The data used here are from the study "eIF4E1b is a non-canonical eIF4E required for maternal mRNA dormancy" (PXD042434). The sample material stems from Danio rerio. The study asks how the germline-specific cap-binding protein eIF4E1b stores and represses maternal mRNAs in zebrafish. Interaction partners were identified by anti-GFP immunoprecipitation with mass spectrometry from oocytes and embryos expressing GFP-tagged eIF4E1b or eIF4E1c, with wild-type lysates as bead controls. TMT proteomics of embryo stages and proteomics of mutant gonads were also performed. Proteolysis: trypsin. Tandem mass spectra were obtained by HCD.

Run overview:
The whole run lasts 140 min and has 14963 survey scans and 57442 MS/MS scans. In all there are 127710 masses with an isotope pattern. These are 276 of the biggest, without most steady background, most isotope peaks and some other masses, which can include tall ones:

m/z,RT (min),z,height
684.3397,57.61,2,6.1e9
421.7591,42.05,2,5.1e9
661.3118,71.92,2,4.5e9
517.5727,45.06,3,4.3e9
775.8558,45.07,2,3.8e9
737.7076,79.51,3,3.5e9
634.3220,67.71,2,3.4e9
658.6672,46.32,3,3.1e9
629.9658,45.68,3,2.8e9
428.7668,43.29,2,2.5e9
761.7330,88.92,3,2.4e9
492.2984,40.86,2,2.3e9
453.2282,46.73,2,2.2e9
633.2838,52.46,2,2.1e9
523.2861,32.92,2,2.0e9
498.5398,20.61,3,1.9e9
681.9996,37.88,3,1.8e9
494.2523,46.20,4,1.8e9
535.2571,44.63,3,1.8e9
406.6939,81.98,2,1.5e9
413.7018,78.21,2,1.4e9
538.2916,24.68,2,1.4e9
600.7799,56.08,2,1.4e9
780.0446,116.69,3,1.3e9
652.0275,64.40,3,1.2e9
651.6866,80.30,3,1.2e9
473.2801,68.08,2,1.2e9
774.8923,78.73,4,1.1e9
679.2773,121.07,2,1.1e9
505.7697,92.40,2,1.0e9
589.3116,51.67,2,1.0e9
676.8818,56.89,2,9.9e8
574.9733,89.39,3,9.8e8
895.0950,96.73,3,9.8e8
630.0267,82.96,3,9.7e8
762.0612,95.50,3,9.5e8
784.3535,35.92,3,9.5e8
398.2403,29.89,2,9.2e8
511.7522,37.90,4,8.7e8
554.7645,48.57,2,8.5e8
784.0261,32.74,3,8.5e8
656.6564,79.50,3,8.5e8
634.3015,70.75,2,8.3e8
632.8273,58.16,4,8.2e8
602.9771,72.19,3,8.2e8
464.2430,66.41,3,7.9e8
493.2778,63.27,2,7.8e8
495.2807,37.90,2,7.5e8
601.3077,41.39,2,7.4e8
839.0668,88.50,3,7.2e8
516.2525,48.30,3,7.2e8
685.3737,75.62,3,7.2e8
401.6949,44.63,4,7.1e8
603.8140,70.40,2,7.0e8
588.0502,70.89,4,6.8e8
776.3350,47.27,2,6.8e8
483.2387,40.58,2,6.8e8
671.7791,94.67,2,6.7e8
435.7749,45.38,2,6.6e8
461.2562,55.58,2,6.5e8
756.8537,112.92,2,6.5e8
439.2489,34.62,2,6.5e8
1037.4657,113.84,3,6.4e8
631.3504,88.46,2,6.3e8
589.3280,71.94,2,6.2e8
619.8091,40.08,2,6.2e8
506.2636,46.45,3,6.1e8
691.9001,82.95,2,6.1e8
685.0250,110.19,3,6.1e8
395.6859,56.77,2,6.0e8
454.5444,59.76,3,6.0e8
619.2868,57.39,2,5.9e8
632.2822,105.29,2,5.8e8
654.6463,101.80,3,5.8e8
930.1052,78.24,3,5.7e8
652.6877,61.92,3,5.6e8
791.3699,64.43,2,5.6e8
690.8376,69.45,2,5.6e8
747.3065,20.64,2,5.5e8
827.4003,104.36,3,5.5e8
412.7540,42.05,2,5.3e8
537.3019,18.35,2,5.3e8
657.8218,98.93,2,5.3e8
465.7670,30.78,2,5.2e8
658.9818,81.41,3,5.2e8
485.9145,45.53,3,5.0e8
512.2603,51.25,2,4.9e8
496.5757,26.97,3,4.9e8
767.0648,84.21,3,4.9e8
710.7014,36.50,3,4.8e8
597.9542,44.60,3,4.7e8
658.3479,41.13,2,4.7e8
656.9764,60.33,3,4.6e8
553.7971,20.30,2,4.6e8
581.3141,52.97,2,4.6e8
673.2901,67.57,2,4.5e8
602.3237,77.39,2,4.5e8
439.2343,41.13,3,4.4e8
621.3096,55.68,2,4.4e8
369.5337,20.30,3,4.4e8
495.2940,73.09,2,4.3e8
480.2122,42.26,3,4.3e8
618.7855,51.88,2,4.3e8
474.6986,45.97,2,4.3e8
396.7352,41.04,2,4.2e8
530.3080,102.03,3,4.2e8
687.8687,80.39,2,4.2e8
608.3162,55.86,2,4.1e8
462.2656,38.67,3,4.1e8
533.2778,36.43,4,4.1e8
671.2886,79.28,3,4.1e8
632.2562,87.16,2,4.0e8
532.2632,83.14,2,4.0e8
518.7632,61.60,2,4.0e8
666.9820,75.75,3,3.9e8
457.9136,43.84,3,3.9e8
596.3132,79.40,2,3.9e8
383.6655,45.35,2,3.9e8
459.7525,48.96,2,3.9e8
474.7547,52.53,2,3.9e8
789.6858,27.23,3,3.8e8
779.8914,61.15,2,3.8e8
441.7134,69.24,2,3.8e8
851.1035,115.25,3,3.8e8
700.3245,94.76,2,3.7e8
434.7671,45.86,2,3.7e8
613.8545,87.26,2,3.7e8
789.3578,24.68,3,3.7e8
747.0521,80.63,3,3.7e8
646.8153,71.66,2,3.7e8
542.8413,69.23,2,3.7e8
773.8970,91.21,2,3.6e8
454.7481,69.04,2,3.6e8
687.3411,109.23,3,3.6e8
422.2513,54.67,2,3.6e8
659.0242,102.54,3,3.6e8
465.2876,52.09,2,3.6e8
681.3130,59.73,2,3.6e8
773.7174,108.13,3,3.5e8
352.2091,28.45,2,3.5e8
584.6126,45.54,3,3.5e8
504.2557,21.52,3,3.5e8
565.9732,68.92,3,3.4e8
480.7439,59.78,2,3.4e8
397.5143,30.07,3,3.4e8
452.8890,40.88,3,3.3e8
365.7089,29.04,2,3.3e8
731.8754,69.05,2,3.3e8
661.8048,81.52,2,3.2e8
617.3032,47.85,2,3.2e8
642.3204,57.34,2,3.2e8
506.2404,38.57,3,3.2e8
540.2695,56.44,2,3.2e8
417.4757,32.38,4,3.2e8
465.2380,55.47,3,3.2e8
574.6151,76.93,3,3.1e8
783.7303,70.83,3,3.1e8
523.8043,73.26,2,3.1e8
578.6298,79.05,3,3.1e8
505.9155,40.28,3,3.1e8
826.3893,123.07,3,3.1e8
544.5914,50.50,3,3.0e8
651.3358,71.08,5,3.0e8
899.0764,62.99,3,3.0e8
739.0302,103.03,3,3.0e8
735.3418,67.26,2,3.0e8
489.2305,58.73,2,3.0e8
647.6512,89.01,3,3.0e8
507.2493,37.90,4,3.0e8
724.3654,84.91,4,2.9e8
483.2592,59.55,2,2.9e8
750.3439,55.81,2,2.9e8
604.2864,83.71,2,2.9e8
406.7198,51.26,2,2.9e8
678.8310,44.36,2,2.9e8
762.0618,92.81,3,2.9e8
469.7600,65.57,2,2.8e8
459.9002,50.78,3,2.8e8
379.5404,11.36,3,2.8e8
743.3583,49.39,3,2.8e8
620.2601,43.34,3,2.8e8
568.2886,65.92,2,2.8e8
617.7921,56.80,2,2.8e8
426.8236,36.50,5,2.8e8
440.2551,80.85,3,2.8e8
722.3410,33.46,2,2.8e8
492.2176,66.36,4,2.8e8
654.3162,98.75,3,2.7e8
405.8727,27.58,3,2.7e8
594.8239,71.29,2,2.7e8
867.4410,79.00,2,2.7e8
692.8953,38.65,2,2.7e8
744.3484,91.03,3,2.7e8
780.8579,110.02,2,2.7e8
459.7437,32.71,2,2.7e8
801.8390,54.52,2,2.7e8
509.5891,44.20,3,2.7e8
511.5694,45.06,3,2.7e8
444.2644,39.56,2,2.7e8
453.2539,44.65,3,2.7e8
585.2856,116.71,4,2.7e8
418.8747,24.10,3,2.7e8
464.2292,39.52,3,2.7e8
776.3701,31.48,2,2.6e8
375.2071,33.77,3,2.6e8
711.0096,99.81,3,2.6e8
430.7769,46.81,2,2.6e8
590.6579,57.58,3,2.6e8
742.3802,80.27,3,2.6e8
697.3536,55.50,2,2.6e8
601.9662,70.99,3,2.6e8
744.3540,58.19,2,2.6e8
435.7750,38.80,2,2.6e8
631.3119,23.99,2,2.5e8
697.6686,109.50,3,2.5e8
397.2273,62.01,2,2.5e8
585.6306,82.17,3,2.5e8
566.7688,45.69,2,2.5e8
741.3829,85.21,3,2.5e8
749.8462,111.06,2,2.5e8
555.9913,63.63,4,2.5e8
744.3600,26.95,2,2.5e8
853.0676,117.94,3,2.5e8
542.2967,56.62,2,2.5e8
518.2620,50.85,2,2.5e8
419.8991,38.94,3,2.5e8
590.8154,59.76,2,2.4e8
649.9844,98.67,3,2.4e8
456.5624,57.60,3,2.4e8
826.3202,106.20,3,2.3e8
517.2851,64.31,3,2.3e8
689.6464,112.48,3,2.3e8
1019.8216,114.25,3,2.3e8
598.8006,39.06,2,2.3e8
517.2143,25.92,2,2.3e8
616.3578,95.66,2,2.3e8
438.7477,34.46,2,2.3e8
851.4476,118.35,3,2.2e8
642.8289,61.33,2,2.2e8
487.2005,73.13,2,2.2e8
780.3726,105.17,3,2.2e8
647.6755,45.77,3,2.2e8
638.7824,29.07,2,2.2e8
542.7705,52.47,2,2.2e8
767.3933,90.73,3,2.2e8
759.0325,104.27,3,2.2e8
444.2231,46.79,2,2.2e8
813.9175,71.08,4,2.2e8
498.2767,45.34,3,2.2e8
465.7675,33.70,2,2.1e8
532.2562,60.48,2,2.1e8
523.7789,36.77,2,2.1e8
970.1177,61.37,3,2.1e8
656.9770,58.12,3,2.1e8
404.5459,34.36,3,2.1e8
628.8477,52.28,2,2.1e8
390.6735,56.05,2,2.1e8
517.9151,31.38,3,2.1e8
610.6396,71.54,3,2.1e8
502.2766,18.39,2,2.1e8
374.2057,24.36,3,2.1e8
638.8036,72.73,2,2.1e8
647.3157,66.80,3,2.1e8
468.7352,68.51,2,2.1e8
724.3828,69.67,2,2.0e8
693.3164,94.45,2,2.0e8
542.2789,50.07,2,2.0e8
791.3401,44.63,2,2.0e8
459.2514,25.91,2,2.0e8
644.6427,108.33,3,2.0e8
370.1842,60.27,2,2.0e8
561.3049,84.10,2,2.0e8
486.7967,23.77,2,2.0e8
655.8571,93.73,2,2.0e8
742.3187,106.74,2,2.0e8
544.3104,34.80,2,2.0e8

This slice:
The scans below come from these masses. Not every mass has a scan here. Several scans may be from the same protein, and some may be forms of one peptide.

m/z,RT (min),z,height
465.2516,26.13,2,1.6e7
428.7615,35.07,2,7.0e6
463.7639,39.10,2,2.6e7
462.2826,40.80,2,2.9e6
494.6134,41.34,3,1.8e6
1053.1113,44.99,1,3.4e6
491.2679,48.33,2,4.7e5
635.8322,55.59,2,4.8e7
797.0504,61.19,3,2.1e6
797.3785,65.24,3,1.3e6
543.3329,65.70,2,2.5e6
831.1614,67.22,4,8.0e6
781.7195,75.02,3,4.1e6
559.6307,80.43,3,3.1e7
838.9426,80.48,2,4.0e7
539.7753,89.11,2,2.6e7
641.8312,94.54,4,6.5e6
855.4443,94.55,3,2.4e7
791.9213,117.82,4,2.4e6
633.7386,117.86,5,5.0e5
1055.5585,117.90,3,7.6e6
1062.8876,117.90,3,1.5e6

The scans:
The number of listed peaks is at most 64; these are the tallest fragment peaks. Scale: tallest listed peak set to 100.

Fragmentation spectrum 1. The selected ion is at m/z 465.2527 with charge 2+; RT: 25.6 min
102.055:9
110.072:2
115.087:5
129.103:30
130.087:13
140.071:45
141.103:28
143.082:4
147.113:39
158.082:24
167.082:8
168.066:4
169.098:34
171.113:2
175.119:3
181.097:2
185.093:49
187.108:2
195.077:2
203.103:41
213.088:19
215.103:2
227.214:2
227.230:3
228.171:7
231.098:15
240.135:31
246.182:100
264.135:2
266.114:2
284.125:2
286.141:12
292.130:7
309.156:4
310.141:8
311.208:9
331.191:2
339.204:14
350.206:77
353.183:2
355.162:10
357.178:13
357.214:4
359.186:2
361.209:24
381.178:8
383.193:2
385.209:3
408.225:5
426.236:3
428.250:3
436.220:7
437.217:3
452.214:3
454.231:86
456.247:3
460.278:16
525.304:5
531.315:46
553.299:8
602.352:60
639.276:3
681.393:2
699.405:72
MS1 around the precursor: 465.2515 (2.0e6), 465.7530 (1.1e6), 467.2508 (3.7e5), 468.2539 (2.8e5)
Peaks accounted for:
147.11: y1 +K
246.18: y2 +V
361.21: y3 +D
460.28: y4 +V
531.32: y5 +A
602.35: y6 +A
699.41: y7 +P
350.21: y7^2+
231.10: b2 +ET
129.10: y1-18
130.09: y1-17
228.17: y2-18
681.39: y7-18
213.09: b2-18
310.14: b3-18
381.18: b4-18
452.21: b5-18
102.06: a1
203.10: a2
456.25: prec-18^2+
115.09: internal AA-28
141.10: internal PA-28
143.08: internal AA
169.10: internal PA
171.11: internal AV
187.11: internal VD-28
215.10: internal VD
240.14: internal PAA
286.14: internal AVD
339.20: internal PAAV
357.18: internal AAVD
385.21: internal AVDV
454.23: internal PAAVD
553.30: internal PAAVDV
Ranking:
1) ETPAAVDVK | 0.99
Source protein: Eukaryotic translation initiation factor 4 gamma 1-like isoform X1 (eif4g1b, A0AC58HE06)

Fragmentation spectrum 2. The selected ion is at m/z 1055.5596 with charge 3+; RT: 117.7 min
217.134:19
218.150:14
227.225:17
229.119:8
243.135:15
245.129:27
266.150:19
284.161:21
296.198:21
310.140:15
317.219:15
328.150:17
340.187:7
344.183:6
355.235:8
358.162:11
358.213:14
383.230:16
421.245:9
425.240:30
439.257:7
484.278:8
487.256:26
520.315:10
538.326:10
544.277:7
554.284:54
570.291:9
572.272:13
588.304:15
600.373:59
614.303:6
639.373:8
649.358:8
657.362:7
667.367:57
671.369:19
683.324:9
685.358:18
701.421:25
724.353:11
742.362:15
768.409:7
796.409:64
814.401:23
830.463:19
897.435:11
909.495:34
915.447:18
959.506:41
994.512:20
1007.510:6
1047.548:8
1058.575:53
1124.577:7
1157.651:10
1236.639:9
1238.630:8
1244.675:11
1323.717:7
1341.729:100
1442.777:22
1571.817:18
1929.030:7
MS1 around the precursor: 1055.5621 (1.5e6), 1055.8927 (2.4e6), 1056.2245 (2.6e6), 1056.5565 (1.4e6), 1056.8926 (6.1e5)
Peaks accounted for:
218.15: y2 +AK
317.22: y3 +V
600.37: y6 +PSV
701.42: y7 +T
830.46: y8 +E
959.51: y9 +E
1058.58: y10 +V
1157.65: y11 +V
1244.68: y12 +S
1341.73: y13 +P
671.37: y13^2+
1442.78: y14 +T
1571.82: y15 +E
1929.03: y18 +PFI
243.14: b2 +EI
340.19: b3 +P
439.26: b4 +V
538.33: b5 +V
667.37: b6 +E
796.41: b7 +E
909.50: b8 +I
1236.64: b11 +PTE
1323.72: y13-18
421.25: b4-18
520.32: b5-18
649.36: b6-18
639.37: a6
217.13: internal PF-28
229.12: internal VE
245.13: internal PF
266.15: internal PSV-18
284.16: internal PSV
296.20: internal PVV
310.14: internal PTE-18
328.15: internal PTE
344.18: internal IET
358.16: internal VEE
358.21: internal PFI
383.23: internal PSVV
425.24: internal PVVE
487.26: internal EPFI
554.28: internal PVVEE
572.27: internal PTEPF
588.30: internal PFIET
685.36: internal PTEPFI
Ranking:
1) EIPVVEEIPTEPFIETPSVVEETPSVVAK | 0.99
Source protein: Eukaryotic translation initiation factor 4 gamma 1-like isoform X1 (eif4g1b, A0AC58HE06)

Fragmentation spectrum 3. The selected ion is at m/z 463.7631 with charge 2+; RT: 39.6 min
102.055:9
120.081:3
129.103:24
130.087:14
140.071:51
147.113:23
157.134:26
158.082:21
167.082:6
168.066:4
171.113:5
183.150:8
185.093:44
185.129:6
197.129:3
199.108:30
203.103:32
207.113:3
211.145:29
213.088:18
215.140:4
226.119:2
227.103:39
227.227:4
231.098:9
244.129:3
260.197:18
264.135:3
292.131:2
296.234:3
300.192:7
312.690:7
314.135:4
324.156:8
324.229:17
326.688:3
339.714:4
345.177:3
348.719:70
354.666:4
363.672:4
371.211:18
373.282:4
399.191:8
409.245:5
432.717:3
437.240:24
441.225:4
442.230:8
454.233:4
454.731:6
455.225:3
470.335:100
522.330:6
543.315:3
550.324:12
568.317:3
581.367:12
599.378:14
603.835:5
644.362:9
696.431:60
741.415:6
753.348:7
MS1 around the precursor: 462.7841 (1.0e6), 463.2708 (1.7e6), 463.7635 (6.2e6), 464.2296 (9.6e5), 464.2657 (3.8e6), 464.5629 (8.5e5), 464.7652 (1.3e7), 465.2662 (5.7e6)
Peaks accounted for:
147.11: y1 +K
260.20: y2 +I
373.28: y3 +L
470.34: y4 +P
599.38: y5 +E
300.19: y5^2+
696.43: y6 +P
348.72: y6^2+
231.10: b2 +ET
129.10: y1-18
130.09: y1-17
581.37: y5-18
339.71: y6-18^2+
213.09: b2-18
102.06: a1
203.10: a2
171.11: internal TP-28
183.15: internal PL-28
199.11: internal TP
211.15: internal PL
227.10: internal PE
324.16: internal PEP
324.23: internal PLI
437.24: internal PEPL
550.32: internal PEPLI
Ranking:
1) ETPEPLIK | 0.98
Source protein: Eukaryotic translation initiation factor 4 gamma 1-like isoform X1 (eif4g1b, A0AC58HE06)

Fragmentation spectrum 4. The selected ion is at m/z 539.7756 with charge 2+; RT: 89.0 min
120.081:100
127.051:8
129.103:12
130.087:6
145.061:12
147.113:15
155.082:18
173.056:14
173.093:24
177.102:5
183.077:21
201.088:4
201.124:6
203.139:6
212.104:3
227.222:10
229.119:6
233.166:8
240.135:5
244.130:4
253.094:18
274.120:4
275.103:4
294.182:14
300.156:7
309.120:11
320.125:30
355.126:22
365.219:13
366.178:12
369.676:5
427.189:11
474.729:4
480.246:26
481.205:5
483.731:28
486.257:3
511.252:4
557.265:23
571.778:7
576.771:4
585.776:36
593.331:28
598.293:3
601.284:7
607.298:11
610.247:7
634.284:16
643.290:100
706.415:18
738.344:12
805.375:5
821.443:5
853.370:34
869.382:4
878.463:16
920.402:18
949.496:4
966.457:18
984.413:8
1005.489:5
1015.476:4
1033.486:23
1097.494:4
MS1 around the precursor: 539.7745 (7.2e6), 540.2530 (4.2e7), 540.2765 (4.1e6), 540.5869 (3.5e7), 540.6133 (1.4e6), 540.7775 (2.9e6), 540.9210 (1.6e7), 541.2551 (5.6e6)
Peaks accounted for:
147.11: y1 +K
294.18: y2 +F
365.22: y3 +A
480.25: y4 +D
593.33: y5 +L
706.42: y6 +L
821.44: y7 +D
878.46: y8 +G
949.50: y9 +A
201.09: b2 +EA
129.10: y1-18
130.09: y1-17
183.08: b2-18
355.13: b4-18
173.09: a2
300.16: internal LDA
120.08: imm. F
Ranking:
1) EAGDLLDAFK | 0.99
Source protein: Eukaryotic translation initiation factor 4 gamma 1-like isoform X1 (eif4g1b, A0AC58HE06)

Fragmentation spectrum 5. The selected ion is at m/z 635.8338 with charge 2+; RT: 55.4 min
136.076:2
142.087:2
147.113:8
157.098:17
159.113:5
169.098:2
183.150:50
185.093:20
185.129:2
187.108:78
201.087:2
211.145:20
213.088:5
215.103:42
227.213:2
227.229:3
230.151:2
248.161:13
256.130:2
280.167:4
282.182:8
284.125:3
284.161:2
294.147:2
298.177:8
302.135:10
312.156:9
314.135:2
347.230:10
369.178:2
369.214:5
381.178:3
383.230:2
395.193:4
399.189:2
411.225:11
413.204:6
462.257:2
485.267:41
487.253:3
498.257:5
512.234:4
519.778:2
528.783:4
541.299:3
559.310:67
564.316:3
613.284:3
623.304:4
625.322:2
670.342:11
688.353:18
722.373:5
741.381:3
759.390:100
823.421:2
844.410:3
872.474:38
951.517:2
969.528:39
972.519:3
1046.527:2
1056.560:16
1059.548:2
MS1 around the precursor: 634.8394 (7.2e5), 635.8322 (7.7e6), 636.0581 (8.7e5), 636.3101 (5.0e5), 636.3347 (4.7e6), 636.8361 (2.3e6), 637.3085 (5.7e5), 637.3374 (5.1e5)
Peaks accounted for:
147.11: y1 +K
248.16: y2 +T
347.23: y3 +V
462.26: y4 +D
559.31: y5 +P
688.35: y6 +E
759.39: y7 +A
872.47: y8 +I
969.53: y9 +P
485.27: y9^2+
1056.56: y10 +S
528.78: y10^2+
215.10: b2 +DV
302.14: b3 +S
399.19: b4 +P
230.15: y2-18
541.30: y5-18
670.34: y6-18
741.38: y7-18
951.52: y9-18
519.78: y10-18^2+
284.13: b3-18
381.18: b4-18
187.11: a2
157.10: internal SP-28
183.15: internal PI-28
185.09: internal SP
185.13: internal IA
201.09: internal AE
211.15: internal PI
213.09: internal PD
280.17: internal SPI-18
282.18: internal PIA
284.16: internal VSP
298.18: internal SPI
312.16: internal PDV
369.21: internal SPIA
411.23: internal PIAE
413.20: internal PDVT
623.30: internal PIAEPD
Ranking:
1) DVSPIAEPDVTK | 0.99
Source protein: Eukaryotic translation initiation factor 4 gamma 1-like isoform X1 (eif4g1b, A0AC58HE06)

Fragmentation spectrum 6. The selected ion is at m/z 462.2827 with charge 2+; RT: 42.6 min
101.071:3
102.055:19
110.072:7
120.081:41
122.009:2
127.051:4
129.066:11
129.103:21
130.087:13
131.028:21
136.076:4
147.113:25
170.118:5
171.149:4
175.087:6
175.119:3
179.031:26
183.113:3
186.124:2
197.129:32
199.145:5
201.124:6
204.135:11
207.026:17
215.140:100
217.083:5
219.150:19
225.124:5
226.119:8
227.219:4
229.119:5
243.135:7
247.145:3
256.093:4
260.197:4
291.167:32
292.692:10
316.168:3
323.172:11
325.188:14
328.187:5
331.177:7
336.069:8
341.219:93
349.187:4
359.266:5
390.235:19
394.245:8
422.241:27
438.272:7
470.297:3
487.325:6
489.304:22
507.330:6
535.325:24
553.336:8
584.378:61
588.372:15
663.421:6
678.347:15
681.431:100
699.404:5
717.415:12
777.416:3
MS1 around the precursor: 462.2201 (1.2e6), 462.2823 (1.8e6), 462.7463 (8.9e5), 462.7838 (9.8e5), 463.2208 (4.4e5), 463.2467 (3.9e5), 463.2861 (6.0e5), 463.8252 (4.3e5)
Peaks accounted for:
147.11: y1 +K
260.20: y2 +I
359.27: y3 +V
487.33: y4 +Q
584.38: y5 +P
292.69: y5^2+
681.43: y6 +P
341.22: y6^2+
243.14: b2 +EI
129.10: y1-18
130.09: y1-17
470.30: y4-17
225.12: b2-18
102.06: a1
215.14: a2
226.12: internal PQ
323.17: internal PPQ
325.19: internal PQV
422.24: internal PPQV
438.27: internal PQVI
535.33: internal PPQVI
101.07: imm. Q
Ranking:
1) EIPPQVIK | 0.95
Source protein: Eukaryotic translation initiation factor 4 gamma 1-like isoform X1 (eif4g1b, A0AC58HE06)

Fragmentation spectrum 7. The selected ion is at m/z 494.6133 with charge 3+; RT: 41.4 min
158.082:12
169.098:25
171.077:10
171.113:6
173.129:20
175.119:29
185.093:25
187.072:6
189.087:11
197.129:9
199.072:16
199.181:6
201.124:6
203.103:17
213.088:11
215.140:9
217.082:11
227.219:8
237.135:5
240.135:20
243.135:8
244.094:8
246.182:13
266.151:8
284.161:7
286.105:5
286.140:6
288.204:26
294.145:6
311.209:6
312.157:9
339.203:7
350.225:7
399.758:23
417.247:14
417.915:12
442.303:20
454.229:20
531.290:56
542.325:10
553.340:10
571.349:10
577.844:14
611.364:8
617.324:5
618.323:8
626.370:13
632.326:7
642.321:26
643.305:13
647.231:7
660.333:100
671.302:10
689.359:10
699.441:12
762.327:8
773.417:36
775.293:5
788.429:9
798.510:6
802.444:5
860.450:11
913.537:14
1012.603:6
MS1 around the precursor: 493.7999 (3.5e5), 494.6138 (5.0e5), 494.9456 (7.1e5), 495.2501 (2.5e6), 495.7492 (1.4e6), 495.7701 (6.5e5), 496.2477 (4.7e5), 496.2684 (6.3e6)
Compared with scan 1, the neutral mass is about 552.33 Da heavier. The peaks in common include that scan's y2. Moved by the same mass, divided by the ion's charge: that scan's y1 to 699.44 (y6 here), y3 to 913.54 (y8 here), y4 to 1012.60 (y9 here), y7^2+ to 626.37 (y12^2+ here).
Peaks accounted for:
246.18: y2 +VK
173.13: y3^2+ +V
442.30: y4 +P
571.35: y5 +E
699.44: y6 +K
350.23: y6^2+
798.51: y7 +V
399.76: y7^2+
913.54: y8 +D
1012.60: y9 +V
542.33: y10^2+ +A
577.84: y11^2+ +A
626.37: y12^2+ +P
417.92: y12^3+
553.34: y5-18
213.09: b2-18
203.10: a2
240.14: internal PAA
286.14: internal AVD
339.20: internal PAAV
454.23: internal PAAVD
Ranking:
1) ETPAAVDVKEPVVK | 0.99
Source protein: Eukaryotic translation initiation factor 4 gamma 1-like isoform X1 (eif4g1b, A0AC58HE06)
Probable co-eluting peptide: ESIENEIR, charge 2, m/z 495.25; its peaks: y1 175.12, b2 217.08, y2 288.20, y3 417.25, y4 531.29, y5 660.33, y6 773.42, y7 860.45

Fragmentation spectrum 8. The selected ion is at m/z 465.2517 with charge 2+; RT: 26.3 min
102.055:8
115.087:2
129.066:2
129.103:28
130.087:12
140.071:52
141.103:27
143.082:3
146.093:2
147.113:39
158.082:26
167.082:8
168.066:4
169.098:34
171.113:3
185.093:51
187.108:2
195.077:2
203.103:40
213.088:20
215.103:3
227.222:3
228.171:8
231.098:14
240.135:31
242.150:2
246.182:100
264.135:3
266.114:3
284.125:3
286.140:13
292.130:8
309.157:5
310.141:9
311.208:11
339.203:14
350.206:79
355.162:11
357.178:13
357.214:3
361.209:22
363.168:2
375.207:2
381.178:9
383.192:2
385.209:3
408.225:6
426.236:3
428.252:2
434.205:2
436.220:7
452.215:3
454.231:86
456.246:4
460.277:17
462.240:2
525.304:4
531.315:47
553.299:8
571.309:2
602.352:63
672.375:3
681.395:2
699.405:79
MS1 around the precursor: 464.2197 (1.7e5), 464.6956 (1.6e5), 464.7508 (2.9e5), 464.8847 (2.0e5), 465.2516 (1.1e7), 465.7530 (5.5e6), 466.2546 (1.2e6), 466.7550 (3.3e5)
Same precursor as scan 1. Shared peaks include that scan's y1, y2, y3, y4, y5, y6, y7 and y7^2+.
Peaks accounted for:
147.11: y1 +K
246.18: y2 +V
361.21: y3 +D
460.28: y4 +V
531.32: y5 +A
602.35: y6 +A
699.41: y7 +P
350.21: y7^2+
231.10: b2 +ET
129.10: y1-18
130.09: y1-17
228.17: y2-18
681.40: y7-18
213.09: b2-18
310.14: b3-18
381.18: b4-18
452.22: b5-18
102.06: a1
203.10: a2
456.25: prec-18^2+
115.09: internal AA-28
141.10: internal PA-28
143.08: internal AA
169.10: internal PA
171.11: internal AV
187.11: internal VD-28
215.10: internal VD
240.14: internal PAA
242.15: internal AAV
286.14: internal AVD
339.20: internal PAAV
357.18: internal AAVD
385.21: internal AVDV
454.23: internal PAAVD
553.30: internal PAAVDV
Ranking:
1) ETPAAVDVK | 0.99
Source protein: Eukaryotic translation initiation factor 4 gamma 1-like isoform X1 (eif4g1b, A0AC58HE06)

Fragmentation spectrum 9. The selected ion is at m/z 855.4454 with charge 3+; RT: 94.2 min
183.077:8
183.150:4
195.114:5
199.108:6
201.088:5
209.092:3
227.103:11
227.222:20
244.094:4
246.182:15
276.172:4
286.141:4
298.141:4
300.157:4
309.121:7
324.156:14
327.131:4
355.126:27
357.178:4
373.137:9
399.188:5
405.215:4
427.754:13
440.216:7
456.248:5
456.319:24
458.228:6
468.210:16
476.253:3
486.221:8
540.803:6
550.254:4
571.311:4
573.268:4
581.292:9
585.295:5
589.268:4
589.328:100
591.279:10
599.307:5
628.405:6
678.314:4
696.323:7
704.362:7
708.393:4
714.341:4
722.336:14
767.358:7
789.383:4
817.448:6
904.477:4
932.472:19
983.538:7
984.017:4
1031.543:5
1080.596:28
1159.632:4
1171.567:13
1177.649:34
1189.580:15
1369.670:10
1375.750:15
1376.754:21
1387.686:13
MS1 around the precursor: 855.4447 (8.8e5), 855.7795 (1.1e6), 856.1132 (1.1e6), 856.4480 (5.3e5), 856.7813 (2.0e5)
Peaks accounted for:
246.18: y2 +VK
456.32: y4 +PI
628.41: y6 +AT
427.75: y8^2+ +PE
983.54: y9 +E
1080.60: y10 +P
540.80: y10^2+
1177.65: y11 +P
589.33: y11^2+
1375.75: y13 +PT
201.09: b2 +EA
373.14: b4 +GD
486.22: b5 +L
599.31: b6 +L
1189.58: b11
1387.69: b13 +PT
1159.63: y11-18
1031.54: y19-17^2+
183.08: b2-18
355.13: b4-18
468.21: b5-18
581.29: b6-18
696.32: b7-18
767.36: b8-18
1171.57: b11-18
1369.67: b13-18
458.23: a5
571.31: a6
195.11: internal PP
199.11: internal PT
209.09: internal EP-18
227.10: internal EP
244.09: internal AGD
276.17: internal FK
286.14: internal GDL
298.14: internal PEA
300.16: internal LDA
324.16: internal PPE
357.18: internal AGDL
399.19: internal PEAT
405.22: internal FKE
456.25: internal KEPT
476.25: internal AFKE
550.25: internal PPEPE
1376.75: y13 isotope
Ranking:
1) EAGDLLDAFKEPTPPEPEATPIVK | 0.99
Source protein: Eukaryotic translation initiation factor 4 gamma 1-like isoform X1 (eif4g1b, A0AC58HE06)

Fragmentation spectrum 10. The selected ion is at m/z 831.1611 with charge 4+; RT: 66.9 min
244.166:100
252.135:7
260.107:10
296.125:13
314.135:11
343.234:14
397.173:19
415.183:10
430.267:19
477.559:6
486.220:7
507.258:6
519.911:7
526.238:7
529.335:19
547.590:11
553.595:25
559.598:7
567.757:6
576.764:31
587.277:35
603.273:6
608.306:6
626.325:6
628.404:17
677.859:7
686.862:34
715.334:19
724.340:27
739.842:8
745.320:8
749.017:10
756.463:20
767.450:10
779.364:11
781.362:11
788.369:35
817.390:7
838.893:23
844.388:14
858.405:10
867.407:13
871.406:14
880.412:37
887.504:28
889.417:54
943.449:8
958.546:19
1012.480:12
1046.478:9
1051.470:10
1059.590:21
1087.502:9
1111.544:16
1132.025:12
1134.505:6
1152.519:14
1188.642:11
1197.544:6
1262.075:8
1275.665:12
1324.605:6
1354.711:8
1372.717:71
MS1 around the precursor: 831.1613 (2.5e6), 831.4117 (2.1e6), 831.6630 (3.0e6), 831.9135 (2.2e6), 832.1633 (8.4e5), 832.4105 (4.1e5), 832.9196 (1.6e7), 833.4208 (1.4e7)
Peaks accounted for:
244.17: y2 +PK
343.23: y3 +V
430.27: y4 +S
529.34: y5 +V
628.40: y6 +V
756.46: y7 +Q
887.50: y8 +M
958.55: y9 +A
1059.59: y10 +T
1188.64: y11 +E
1275.67: y12 +S
1372.72: y13 +P
686.86: y13^2+
1324.61: b12
1132.03: b21^2+
1354.71: y13-18
677.86: y13-18^2+
252.14: b3-18
603.27: b11-18^2+
260.11: internal MQ
296.13: internal DTP-18
314.14: internal DTP
415.18: internal TPSE
486.22: internal PSETA
Ranking:
1) ATPPPTEEREDTPPTQTTPSETAMQVVSVPK | 0.90
Source protein: Eukaryotic translation initiation factor 4 gamma 1-like isoform X1 (eif4g1b, A0AC58HE06)

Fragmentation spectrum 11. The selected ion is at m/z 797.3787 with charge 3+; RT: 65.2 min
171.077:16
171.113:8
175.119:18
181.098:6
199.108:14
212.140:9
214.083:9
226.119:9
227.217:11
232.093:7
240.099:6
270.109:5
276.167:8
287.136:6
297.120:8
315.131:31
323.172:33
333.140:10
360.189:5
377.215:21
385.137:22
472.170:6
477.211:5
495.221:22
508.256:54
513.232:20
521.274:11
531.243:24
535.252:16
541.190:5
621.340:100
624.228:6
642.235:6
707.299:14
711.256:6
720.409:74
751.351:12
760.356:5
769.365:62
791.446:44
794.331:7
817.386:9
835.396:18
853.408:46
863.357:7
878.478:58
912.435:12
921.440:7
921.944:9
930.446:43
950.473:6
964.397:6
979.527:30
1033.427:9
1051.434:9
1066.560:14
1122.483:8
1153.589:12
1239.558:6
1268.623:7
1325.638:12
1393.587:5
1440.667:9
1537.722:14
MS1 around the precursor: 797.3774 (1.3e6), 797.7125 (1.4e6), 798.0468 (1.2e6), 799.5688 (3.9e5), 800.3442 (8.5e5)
Peaks accounted for:
175.12: y1 +R
276.17: y2 +T
377.22: y3 +T
508.26: y4 +M
621.34: y5 +I
720.41: y6 +V
791.45: y7 +A
878.48: y8 +S
979.53: y9 +T
1066.56: y10 +S
1153.59: y11 +S
1268.62: y12 +D
1325.64: y13 +G
1440.67: y14 +N[+0.9840]
1537.72: y15 +P
769.37: y15^2+
930.45: y18^2+ +PPQ
232.09: b3 +SGS
333.14: b4 +T
531.24: b6 +PT
853.41: b9 +PPQ
360.19: y3-17
760.36: y15-18^2+
921.44: y18-18^2+
214.08: b3-18
315.13: b4-18
513.23: b6-18
835.40: b9-18
1393.59: b15-18
171.11: internal AV
181.10: internal TP-18
199.11: internal TP
226.12: internal PQ
270.11: internal PN[+0.9840]G
323.17: internal PPQ
385.14: internal PN[+0.9840]GD
472.17: internal PN[+0.9840]GDS
495.22: internal PQPN[+0.9840]G
521.27: internal PTPPQ
535.25: internal PPQPN[+0.9840]
921.94: y18-18^2+ isotope
Ranking:
1) SGSTPTPPQPN[+0.9840]GDSSTSAVIMTTR | 0.98
Source protein: Eukaryotic translation initiation factor 4 gamma 1-like isoform X1 (eif4g1b, A0AC58HE06)

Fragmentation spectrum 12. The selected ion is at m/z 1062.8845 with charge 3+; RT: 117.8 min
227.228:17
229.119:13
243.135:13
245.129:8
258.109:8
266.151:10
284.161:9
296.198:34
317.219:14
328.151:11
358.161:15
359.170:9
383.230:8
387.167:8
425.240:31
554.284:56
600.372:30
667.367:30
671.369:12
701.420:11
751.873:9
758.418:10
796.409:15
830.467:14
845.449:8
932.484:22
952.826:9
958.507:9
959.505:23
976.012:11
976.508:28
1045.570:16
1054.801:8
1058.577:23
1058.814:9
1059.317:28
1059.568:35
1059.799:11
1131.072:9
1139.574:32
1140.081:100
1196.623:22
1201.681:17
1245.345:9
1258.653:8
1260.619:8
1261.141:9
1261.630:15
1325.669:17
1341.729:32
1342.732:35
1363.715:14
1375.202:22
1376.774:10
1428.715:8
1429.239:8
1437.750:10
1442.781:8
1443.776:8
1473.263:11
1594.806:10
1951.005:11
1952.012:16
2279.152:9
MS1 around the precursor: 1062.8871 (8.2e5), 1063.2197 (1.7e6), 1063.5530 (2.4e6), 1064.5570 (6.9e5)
Peaks accounted for:
317.22: y3 +VAK
600.37: y6 +PSV
701.42: y7 +T
830.47: y8 +E
959.51: y9 +E
1058.58: y10 +V
1341.73: y13 +PSV
671.37: y13^2+
1442.78: y14 +T
1951.01: y18
976.01: y18^2+
1139.57: y21^2+ +PTE
243.14: b2 +EI
667.37: b6
796.41: b7 +E
1131.07: y21-17^2+
266.15: internal PSV-18
284.16: internal PSV
296.20: internal PVV
328.15: internal PTE
358.16: internal VEE
383.23: internal PSVV
425.24: internal PVVE
554.28: internal PVVEE
1342.73: y13 isotope
1443.78: y14 isotope
1952.01: y18 isotope
Ranking:
1) EIPVVEEIPTEPFIETPSVVEETPSVVAK + a sodium ion in place of a proton (+21.982 Da) (site open) | 0.40
2) something else | 0.60
Source protein: Eukaryotic translation initiation factor 4 gamma 1-like isoform X1 (eif4g1b, A0AC58HE06), if the peptide is right

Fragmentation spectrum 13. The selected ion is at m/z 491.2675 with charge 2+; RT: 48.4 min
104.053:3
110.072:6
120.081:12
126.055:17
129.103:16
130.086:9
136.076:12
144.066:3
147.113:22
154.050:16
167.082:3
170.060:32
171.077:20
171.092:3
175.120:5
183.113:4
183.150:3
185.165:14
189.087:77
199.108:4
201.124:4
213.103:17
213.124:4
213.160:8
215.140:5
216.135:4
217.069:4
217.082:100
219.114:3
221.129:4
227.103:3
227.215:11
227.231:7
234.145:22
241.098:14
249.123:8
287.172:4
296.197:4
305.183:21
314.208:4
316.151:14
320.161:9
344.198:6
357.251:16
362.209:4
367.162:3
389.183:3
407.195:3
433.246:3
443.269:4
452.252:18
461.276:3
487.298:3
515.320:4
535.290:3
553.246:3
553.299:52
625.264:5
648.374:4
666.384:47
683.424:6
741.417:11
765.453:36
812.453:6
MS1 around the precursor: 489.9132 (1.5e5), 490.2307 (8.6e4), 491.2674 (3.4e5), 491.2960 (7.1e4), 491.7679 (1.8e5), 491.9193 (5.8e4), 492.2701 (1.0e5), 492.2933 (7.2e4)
Peaks accounted for:
147.11: y1 +K
234.15: y2 +S
305.18: y3 +A
452.25: y4 +F
553.30: y5 +T
666.38: y6 +I
765.45: y7 +V
217.08: b2 +SE
316.15: b3 +V
129.10: y1-18
130.09: y1-17
216.14: y2-18
287.17: y3-18
535.29: y5-18
648.37: y6-18
189.09: a2
185.17: internal VI-28
213.16: internal VI
215.14: internal IT
219.11: internal FA
221.13: internal TF-28
249.12: internal TF
296.20: internal VIT-18
314.21: internal VIT
320.16: internal TFA
344.20: internal ITF-18
362.21: internal ITF
407.20: internal TFAS
433.25: internal ITFA
461.28: internal VITF
120.08: imm. F
Ranking:
1) SEVITFASK | 0.99
Source protein: Eukaryotic translation initiation factor 4 gamma 1-like isoform X1 (eif4g1b, A0AC58HE06)

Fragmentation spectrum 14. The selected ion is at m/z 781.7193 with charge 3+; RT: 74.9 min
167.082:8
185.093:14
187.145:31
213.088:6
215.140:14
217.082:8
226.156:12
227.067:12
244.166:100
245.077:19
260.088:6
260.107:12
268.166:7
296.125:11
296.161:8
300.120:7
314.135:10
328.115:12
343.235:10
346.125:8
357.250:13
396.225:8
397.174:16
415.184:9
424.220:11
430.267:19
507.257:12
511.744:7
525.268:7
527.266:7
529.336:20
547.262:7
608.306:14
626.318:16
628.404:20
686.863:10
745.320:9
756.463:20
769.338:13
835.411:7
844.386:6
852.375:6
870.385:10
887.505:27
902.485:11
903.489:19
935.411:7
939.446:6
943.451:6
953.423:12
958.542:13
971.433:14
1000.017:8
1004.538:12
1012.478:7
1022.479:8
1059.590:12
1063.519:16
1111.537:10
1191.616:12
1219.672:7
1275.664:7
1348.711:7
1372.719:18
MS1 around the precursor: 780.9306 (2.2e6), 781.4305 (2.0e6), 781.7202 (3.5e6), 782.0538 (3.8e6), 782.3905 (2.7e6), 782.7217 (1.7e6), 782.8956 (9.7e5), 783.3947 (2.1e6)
Compared with scan 10, the neutral mass is about 978.48 Da lighter. Shared peaks include that scan's y6, y7, y8, y9, y10, y12, y13 and y13^2+. Shifted by that mass: that scan's b12 to 346.13 (b3 here).
Peaks accounted for:
244.17: y2 +PK
343.24: y3 +V
430.27: y4 +S
529.34: y5 +V
628.40: y6 +V
756.46: y7 +Q
887.51: y8 +M
958.54: y9 +A
1059.59: y10 +T
1275.66: y12 +SE
1372.72: y13 +P
686.86: y13^2+
245.08: b2 +ED
346.13: b3 +T
769.34: b7
870.39: b8 +T
971.43: b9 +T
226.16: y2-18
227.07: b2-18
328.12: b3-18
852.38: b8-18
953.42: b9-18
217.08: a2
167.08: internal PS-18
185.09: internal PS
260.11: internal MQ
296.13: internal DTP-18
296.16: internal TPP
314.14: internal DTP
415.18: internal TPSE
424.22: internal PPTQ
525.27: internal PPTQT
626.32: internal PPTQTT
Ranking:
1) EDTPPTQTTPSETAMQVVSVPK | 0.99
Source protein: Eukaryotic translation initiation factor 4 gamma 1-like isoform X1 (eif4g1b, A0AC58HE06)

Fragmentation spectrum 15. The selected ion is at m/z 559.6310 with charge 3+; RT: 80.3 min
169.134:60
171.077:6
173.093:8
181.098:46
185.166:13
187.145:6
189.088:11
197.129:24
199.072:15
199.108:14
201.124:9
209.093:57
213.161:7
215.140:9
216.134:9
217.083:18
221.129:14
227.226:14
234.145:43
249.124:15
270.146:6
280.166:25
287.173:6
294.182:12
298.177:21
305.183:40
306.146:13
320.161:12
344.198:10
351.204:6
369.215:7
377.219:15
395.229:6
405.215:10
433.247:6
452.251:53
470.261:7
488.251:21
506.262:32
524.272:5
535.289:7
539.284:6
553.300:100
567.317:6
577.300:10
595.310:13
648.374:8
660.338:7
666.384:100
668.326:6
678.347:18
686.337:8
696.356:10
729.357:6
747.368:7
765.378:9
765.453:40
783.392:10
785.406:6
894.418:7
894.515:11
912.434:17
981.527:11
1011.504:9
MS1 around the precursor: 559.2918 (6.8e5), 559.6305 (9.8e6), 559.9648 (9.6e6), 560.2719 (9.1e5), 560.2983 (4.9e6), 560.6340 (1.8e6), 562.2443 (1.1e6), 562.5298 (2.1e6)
Against scan 13, this peptide measures about 695.35 Da heavier. Recurring here: scan 13's y2, y3, y4, y5, y6 and y7. Shifted by that mass: scan 13's b2 to 912.43 (b9 here), b3 to 1011.50 (b10 here).
Peaks accounted for:
234.15: y2 +SK
305.18: y3 +A
452.25: y4 +F
553.30: y5 +T
666.38: y6 +I
765.45: y7 +V
981.53: y9 +SE
524.27: b5
595.31: b6 +A
696.36: b7 +T
783.39: b8 +S
912.43: b9 +E
1011.50: b10 +V
216.13: y2-18
287.17: y3-18
535.29: y5-18
648.37: y6-18
209.09: b2-18
306.15: b3-18
405.22: b4-18
506.26: b5-18
678.35: b7-18
765.38: b8-18
894.42: b9-18
199.11: a2
567.32: a6
169.13: internal PV-28
171.08: internal TS-18
173.09: internal TA
185.17: internal VI-28
187.15: internal IT-28
189.09: internal TS
197.13: internal PV
199.07: internal SE-18
201.12: internal VT
213.16: internal VI
215.14: internal IT
217.08: internal SE
221.13: internal TF-28
249.12: internal TF
280.17: internal PVT-18
294.18: internal PPV
298.18: internal PVT
320.16: internal TFA
369.22: internal PVTA
395.23: internal PPVT
433.25: internal ITFA
470.26: internal PVTAT
Ranking:
1) EPPVTATSEVITFASK | 0.99
Source protein: Eukaryotic translation initiation factor 4 gamma 1-like isoform X1 (eif4g1b, A0AC58HE06)

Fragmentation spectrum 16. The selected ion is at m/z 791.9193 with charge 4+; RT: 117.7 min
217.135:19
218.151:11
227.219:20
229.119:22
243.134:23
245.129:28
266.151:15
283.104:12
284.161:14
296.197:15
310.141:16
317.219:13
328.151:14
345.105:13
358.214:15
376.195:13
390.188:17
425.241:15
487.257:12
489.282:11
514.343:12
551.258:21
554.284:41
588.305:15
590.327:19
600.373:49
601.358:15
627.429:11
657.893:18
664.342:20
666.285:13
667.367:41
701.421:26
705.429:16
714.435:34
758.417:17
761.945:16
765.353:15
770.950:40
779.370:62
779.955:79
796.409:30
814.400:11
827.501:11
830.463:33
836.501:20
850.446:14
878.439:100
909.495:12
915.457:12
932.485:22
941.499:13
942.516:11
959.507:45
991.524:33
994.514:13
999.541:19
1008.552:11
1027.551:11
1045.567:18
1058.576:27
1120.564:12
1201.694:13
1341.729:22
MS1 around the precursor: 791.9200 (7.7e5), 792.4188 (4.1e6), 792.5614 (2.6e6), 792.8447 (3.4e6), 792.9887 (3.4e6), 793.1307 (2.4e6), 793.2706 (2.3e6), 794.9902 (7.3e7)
The same neutral mass as scan 2, at another charge and at about the same time. The peaks in common include that scan's y2, y3, y6, y7, y8, y9, y10 and y13.
Peaks accounted for:
218.15: y2 +AK
317.22: y3 +V
600.37: y6 +PSV
701.42: y7 +T
830.46: y8 +E
959.51: y9 +E
1058.58: y10 +V
1341.73: y13 +PSV
243.13: b2 +EI
667.37: b6
796.41: b7 +E
909.50: b8 +I
941.50: y9-18
266.15: internal PSV-18
284.16: internal PSV
296.20: internal PVV
310.14: internal PTE-18
328.15: internal PTE
358.21: internal PFI
425.24: internal PVVE
487.26: internal EPFI
554.28: internal PVVEE
588.31: internal PFIET
Ranking:
1) EIPVVEEIPTEPFIETPSVVEETPSVVAK | 0.90
Source protein: Eukaryotic translation initiation factor 4 gamma 1-like isoform X1 (eif4g1b, A0AC58HE06)

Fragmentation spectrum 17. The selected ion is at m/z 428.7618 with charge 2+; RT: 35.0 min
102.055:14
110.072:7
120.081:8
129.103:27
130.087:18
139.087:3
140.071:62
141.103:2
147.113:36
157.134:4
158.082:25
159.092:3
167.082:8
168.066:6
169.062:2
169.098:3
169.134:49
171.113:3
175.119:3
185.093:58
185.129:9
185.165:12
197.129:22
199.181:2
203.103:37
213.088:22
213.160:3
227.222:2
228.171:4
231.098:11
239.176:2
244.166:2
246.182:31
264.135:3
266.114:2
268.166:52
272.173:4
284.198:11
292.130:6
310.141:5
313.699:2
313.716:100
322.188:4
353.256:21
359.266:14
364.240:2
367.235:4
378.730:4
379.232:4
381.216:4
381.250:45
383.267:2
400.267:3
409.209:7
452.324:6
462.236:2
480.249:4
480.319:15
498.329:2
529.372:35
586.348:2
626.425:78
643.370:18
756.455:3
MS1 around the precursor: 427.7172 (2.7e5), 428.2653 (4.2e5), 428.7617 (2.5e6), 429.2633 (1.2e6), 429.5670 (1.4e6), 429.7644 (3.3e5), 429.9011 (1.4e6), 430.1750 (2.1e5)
Peaks accounted for:
147.11: y1 +K
246.18: y2 +V
359.27: y3 +I
529.37: y5 +VA
626.43: y6 +P
313.72: y6^2+
364.24: y7^2+ +T
231.10: b2 +ET
129.10: y1-18
130.09: y1-17
228.17: y2-18
213.09: b2-18
310.14: b3-18
409.21: b4-18
480.25: b5-18
102.06: a1
203.10: a2
157.13: internal AI-28
169.13: internal PV-28
171.11: internal VA
185.13: internal AI
185.17: internal IV-28
197.13: internal PV
213.16: internal IV
268.17: internal PVA
284.20: internal VAI
381.25: internal PVAI
383.27: internal VAIV
480.32: internal PVAIV
Ranking:
1) ETPVAIVK | 0.95
Source protein: Eukaryotic translation initiation factor 4 gamma 1-like isoform X1 (eif4g1b, A0AC58HE06)

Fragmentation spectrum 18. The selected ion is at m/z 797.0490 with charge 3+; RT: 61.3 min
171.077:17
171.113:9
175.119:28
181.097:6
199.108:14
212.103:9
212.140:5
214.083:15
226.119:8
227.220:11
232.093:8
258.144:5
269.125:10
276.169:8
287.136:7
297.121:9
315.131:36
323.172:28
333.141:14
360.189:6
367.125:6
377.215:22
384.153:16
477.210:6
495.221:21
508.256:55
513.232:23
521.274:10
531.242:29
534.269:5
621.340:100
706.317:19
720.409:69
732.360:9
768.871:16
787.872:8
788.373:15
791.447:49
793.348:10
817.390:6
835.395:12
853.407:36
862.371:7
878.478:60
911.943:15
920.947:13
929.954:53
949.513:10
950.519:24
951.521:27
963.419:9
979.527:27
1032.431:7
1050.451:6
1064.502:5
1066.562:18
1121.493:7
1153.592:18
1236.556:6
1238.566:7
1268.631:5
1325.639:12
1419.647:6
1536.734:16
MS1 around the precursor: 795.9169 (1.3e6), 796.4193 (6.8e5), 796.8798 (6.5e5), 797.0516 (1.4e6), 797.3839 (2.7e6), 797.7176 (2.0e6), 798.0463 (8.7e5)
Against scan 11, the neutral mass is about 0.99 Da lighter. Shared peaks include scan 11's y5, y6, y7, y8, y9, y10, y11 and y13. Moved by the same mass, divided by the ion's charge: that scan's y15 to 1536.73, y15^2+ to 768.87, y18^2+ to 929.95.
Peaks accounted for:
175.12: y1 +R
276.17: y2 +T
377.22: y3 +T
508.26: y4 +M
621.34: y5 +I
720.41: y6 +V
791.45: y7 +A
878.48: y8 +S
979.53: y9 +T
1066.56: y10 +S
1153.59: y11 +S
1325.64: y13 +GD
1536.73: y15 +PN
768.87: y15^2+
929.95: y18^2+ +PPQ
232.09: b3 +SGS
333.14: b4 +T
531.24: b6 +PT
853.41: b9 +PPQ
1064.50: b11 +PN
1236.56: b13 +GD
360.19: y3-17
920.95: y18-18^2+
214.08: b3-18
315.13: b4-18
513.23: b6-18
835.40: b9-18
171.11: internal AV
181.10: internal TP-18
199.11: internal TP
212.10: internal PN
226.12: internal PQ
258.14: internal SAV
269.13: internal PNG
323.17: internal PPQ
384.15: internal PNGD
521.27: internal PTPPQ
534.27: internal PPQPN
Ranking:
1) SGSTPTPPQPNGDSSTSAVIMTTR | 0.99
Source protein: Eukaryotic translation initiation factor 4 gamma 1-like isoform X1 (eif4g1b, A0AC58HE06)

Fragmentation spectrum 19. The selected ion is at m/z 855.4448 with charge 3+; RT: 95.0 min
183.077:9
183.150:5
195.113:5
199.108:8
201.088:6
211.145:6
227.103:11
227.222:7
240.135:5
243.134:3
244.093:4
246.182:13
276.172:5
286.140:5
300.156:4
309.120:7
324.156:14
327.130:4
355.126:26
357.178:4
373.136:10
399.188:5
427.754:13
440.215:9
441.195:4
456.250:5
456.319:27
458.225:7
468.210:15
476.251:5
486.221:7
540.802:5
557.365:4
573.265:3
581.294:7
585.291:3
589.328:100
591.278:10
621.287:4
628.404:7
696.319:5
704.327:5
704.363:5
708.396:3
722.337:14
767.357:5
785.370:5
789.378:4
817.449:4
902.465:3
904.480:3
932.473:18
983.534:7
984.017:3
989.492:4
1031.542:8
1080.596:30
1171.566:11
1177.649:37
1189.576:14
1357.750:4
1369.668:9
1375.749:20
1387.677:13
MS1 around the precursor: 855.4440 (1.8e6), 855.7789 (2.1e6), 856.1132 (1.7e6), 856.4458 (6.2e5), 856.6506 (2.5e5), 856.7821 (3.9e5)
The same precursor as scan 9. Shared peaks include that scan's y6, y8^2+, y9, y10, y10^2+, y11, y11^2+ and y13.
Peaks accounted for:
246.18: y2 +VK
456.32: y4 +PI
557.37: y5 +T
628.40: y6 +A
427.75: y8^2+ +PE
983.53: y9 +E
1080.60: y10 +P
540.80: y10^2+
1177.65: y11 +P
589.33: y11^2+
1375.75: y13 +PT
201.09: b2 +EA
373.14: b4 +GD
486.22: b5 +L
785.37: b8 +LDA
1189.58: b11 +FKE
1387.68: b13 +PT
1357.75: y13-18
1031.54: y19-17^2+
183.08: b2-18
355.13: b4-18
468.21: b5-18
581.29: b6-18
696.32: b7-18
767.36: b8-18
1171.57: b11-18
1369.67: b13-18
458.23: a5
183.15: internal PI-28
195.11: internal PP
199.11: internal PT
211.15: internal PI
227.10: internal EP
244.09: internal AGD
276.17: internal FK
286.14: internal GDL
300.16: internal LDA
324.16: internal PPE
357.18: internal AGDL
399.19: internal PEAT
476.25: internal AFKE
621.29: internal PPEPEA
Ranking:
1) EAGDLLDAFKEPTPPEPEATPIVK | 0.99
Source protein: Eukaryotic translation initiation factor 4 gamma 1-like isoform X1 (eif4g1b, A0AC58HE06)

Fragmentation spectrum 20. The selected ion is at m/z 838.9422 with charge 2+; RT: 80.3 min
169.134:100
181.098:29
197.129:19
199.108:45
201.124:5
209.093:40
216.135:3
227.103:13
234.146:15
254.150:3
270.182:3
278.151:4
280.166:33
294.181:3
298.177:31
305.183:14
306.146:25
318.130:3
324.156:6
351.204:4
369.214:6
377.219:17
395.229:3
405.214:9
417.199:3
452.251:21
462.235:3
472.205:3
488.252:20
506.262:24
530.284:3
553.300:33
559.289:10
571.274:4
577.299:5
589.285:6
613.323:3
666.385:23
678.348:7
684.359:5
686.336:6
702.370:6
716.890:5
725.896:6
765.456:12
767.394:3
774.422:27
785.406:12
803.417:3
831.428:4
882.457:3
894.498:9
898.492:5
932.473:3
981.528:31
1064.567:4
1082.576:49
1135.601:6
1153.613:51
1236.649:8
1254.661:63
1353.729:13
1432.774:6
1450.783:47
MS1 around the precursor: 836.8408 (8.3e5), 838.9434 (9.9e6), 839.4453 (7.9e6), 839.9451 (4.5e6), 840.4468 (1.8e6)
Same neutral mass as scan 15, at another charge and at about the same time. The peaks in common include that scan's y2, y3, y4, y5, y6, y7 and y9.
Peaks accounted for:
234.15: y2 +SK
305.18: y3 +A
452.25: y4 +F
553.30: y5 +T
666.39: y6 +I
765.46: y7 +V
894.50: y8 +E
981.53: y9 +S
1082.58: y10 +T
1153.61: y11 +A
1254.66: y12 +T
1353.73: y13 +V
1450.78: y14 +P
725.90: y14^2+
774.42: y15^2+ +P
227.10: b2 +EP
324.16: b3 +P
216.14: y2-18
1064.57: y10-18
1135.60: y11-18
1236.65: y12-18
1432.77: y14-18
716.89: y14-18^2+
209.09: b2-18
306.15: b3-18
405.21: b4-18
506.26: b5-18
678.35: b7-18
199.11: a2
169.13: internal PV-28
197.13: internal PV
201.12: internal VT
280.17: internal PVT-18
294.18: internal PPV
298.18: internal PVT
318.13: internal TSE
369.21: internal PVTA
395.23: internal PPVT
417.20: internal TSEV
Ranking:
1) EPPVTATSEVITFASK | 0.99
Source protein: Eukaryotic translation initiation factor 4 gamma 1-like isoform X1 (eif4g1b, A0AC58HE06)

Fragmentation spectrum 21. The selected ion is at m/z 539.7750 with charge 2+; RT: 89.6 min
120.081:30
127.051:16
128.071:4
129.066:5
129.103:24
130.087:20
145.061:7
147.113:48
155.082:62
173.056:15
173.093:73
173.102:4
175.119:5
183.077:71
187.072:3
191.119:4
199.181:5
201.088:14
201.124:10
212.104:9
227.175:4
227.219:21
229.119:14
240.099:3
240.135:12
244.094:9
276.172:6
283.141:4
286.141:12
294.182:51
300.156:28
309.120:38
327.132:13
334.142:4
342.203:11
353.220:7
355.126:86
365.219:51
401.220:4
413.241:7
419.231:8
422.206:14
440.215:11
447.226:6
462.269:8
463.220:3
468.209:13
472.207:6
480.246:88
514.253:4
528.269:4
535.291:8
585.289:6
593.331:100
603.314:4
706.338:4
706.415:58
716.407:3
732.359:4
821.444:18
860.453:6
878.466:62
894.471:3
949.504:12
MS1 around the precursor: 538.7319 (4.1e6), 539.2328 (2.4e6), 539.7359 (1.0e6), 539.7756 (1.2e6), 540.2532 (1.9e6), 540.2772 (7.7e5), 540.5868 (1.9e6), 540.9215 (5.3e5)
The same precursor as scan 4. The peaks in common include that scan's y2, y3, y4, y5, y6, y7, y8 and y9.
Peaks accounted for:
147.11: y1 +K
294.18: y2 +F
365.22: y3 +A
480.25: y4 +D
593.33: y5 +L
706.42: y6 +L
821.44: y7 +D
878.47: y8 +G
949.50: y9 +A
201.09: b2 +EA
129.10: y1-18
130.09: y1-17
276.17: y2-18
463.22: y4-17
860.45: y8-18
183.08: b2-18
240.10: b3-18
355.13: b4-18
468.21: b5-18
173.09: a2
129.07: internal AG
145.06: internal GD-28
173.06: internal GD
187.07: internal DA
199.18: internal LL-28
201.12: internal DL-28
227.18: internal LL
229.12: internal DL
244.09: internal AGD
286.14: internal GDL
300.16: internal LDA
334.14: internal DAF
342.20: internal DLL
413.24: internal LLDA
447.23: internal LDAF
120.08: imm. F
Ranking:
1) EAGDLLDAFK | 0.99
Source protein: Eukaryotic translation initiation factor 4 gamma 1-like isoform X1 (eif4g1b, A0AC58HE06)

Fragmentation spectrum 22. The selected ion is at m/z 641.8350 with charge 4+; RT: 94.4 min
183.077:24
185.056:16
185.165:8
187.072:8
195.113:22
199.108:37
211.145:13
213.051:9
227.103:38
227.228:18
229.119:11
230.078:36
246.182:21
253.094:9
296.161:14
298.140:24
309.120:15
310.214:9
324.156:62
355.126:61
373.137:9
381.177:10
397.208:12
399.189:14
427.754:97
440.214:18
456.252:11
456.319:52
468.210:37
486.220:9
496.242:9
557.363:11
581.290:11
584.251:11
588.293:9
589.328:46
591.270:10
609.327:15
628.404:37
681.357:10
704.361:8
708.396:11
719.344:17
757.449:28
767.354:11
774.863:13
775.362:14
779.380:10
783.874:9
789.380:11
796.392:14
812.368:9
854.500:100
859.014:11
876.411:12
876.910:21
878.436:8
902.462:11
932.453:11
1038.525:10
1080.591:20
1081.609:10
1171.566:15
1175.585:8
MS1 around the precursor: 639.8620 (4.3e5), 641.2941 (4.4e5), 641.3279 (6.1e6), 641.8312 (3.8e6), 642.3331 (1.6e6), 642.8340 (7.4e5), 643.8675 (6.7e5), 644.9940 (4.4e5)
The same neutral mass as scan 19, at another charge. The peaks in common include that scan's b5, y2, y4, y5, y6, y8^2+, y10 and y11^2+.
Peaks accounted for:
246.18: y2 +VK
456.32: y4 +PI
557.36: y5 +T
628.40: y6 +A
757.45: y7 +E
854.50: y8 +P
427.75: y8^2+
1080.59: y10 +PE
589.33: y11^2+ +P
373.14: b4
486.22: b5 +L
183.08: b2-18
355.13: b4-18
468.21: b5-18
581.29: b6-18
767.35: b8-18
1171.57: b11-18
187.07: internal DA
195.11: internal PP
199.11: internal PT
211.15: internal PI
227.10: internal EP
229.12: internal DL
296.16: internal PTP
298.14: internal PEA
310.21: internal PIV
324.16: internal PPE
399.19: internal PEAT
496.24: internal PEATP
609.33: internal PEATPI
Ranking:
1) EAGDLLDAFKEPTPPEPEATPIVK | 0.90
Source protein: Eukaryotic translation initiation factor 4 gamma 1-like isoform X1 (eif4g1b, A0AC58HE06)

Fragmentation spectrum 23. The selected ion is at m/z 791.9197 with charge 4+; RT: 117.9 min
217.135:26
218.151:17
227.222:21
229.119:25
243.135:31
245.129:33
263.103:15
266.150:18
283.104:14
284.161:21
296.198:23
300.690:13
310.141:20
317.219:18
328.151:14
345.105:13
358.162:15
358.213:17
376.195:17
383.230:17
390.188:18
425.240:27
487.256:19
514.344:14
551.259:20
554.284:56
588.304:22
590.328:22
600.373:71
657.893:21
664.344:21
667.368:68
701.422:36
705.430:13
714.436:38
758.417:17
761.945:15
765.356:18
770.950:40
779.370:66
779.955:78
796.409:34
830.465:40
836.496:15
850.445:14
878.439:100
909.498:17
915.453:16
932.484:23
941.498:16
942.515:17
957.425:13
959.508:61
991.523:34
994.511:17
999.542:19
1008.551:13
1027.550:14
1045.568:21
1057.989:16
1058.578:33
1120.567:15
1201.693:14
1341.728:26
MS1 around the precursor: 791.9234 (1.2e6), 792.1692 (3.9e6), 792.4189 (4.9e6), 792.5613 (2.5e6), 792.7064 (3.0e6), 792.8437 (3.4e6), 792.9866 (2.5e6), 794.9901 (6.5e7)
Same precursor as scan 16 and at about the same time. Recurring here: that scan's y2, y3, y6, y7, y8, y9, y10 and y13.
Peaks accounted for:
218.15: y2 +AK
317.22: y3 +V
600.37: y6 +PSV
300.69: y6^2+
701.42: y7 +T
830.47: y8 +E
959.51: y9 +E
1058.58: y10 +V
1341.73: y13 +PSV
243.14: b2 +EI
667.37: b6
796.41: b7 +E
909.50: b8 +I
941.50: y9-18
266.15: internal PSV-18
284.16: internal PSV
296.20: internal PVV
310.14: internal PTE-18
328.15: internal PTE
358.16: internal VEE
358.21: internal PFI
383.23: internal PSVV
425.24: internal PVVE
487.26: internal EPFI
554.28: internal PVVEE
588.30: internal PFIET
Ranking:
1) EIPVVEEIPTEPFIETPSVVEETPSVVAK | 0.90
Source protein: Eukaryotic translation initiation factor 4 gamma 1-like isoform X1 (eif4g1b, A0AC58HE06)

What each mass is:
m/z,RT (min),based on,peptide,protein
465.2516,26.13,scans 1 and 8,ETPAAVDVK,eif4g1b
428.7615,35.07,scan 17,ETPVAIVK,eif4g1b
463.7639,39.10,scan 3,ETPEPLIK,eif4g1b
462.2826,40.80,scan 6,EIPPQVIK,eif4g1b
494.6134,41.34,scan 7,ETPAAVDVKEPVVK,eif4g1b
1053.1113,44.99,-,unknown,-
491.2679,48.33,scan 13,SEVITFASK,eif4g1b
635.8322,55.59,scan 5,DVSPIAEPDVTK,eif4g1b
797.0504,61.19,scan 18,SGSTPTPPQPNGDSSTSAVIMTTR,eif4g1b
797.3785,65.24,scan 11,SGSTPTPPQPN[+0.9840]GDSSTSAVIMTTR,eif4g1b
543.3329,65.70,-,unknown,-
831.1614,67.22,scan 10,ATPPPTEEREDTPPTQTTPSETAMQVVSVPK,eif4g1b
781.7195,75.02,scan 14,EDTPPTQTTPSETAMQVVSVPK,eif4g1b
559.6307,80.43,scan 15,EPPVTATSEVITFASK,eif4g1b
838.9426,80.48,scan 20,EPPVTATSEVITFASK,eif4g1b
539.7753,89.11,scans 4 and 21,EAGDLLDAFK,eif4g1b
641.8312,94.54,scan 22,EAGDLLDAFKEPTPPEPEATPIVK,eif4g1b
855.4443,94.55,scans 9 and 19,EAGDLLDAFKEPTPPEPEATPIVK,eif4g1b
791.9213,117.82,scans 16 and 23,EIPVVEEIPTEPFIETPSVVEETPSVVAK,eif4g1b
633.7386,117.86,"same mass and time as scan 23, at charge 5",EIPVVEEIPTEPFIETPSVVEETPSVVAK,eif4g1b
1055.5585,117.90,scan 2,EIPVVEEIPTEPFIETPSVVEETPSVVAK,eif4g1b
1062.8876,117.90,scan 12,"EIPVVEEIPTEPFIETPSVVEETPSVVAK plus a sodium ion in place of a proton (+21.982 Da), site not determined (only a guess)","eif4g1b, if the peptide is right"

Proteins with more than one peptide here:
- Scans 1, 2, 3, 4, 5, 6, 7, 8, 9, 10, 11, 13, 14, 15, 16, 17, 18, 19, 20, 21, 22 and 23: 14 peptides of Eukaryotic translation initiation factor 4 gamma 1-like isoform X1 (eif4g1b, A0AC58HE06). These scans cover residues 240-263, 370-381, 397-412, 443-456, 497-580 and 592-615 of its 1693 residues. Scan 12 may belong here too.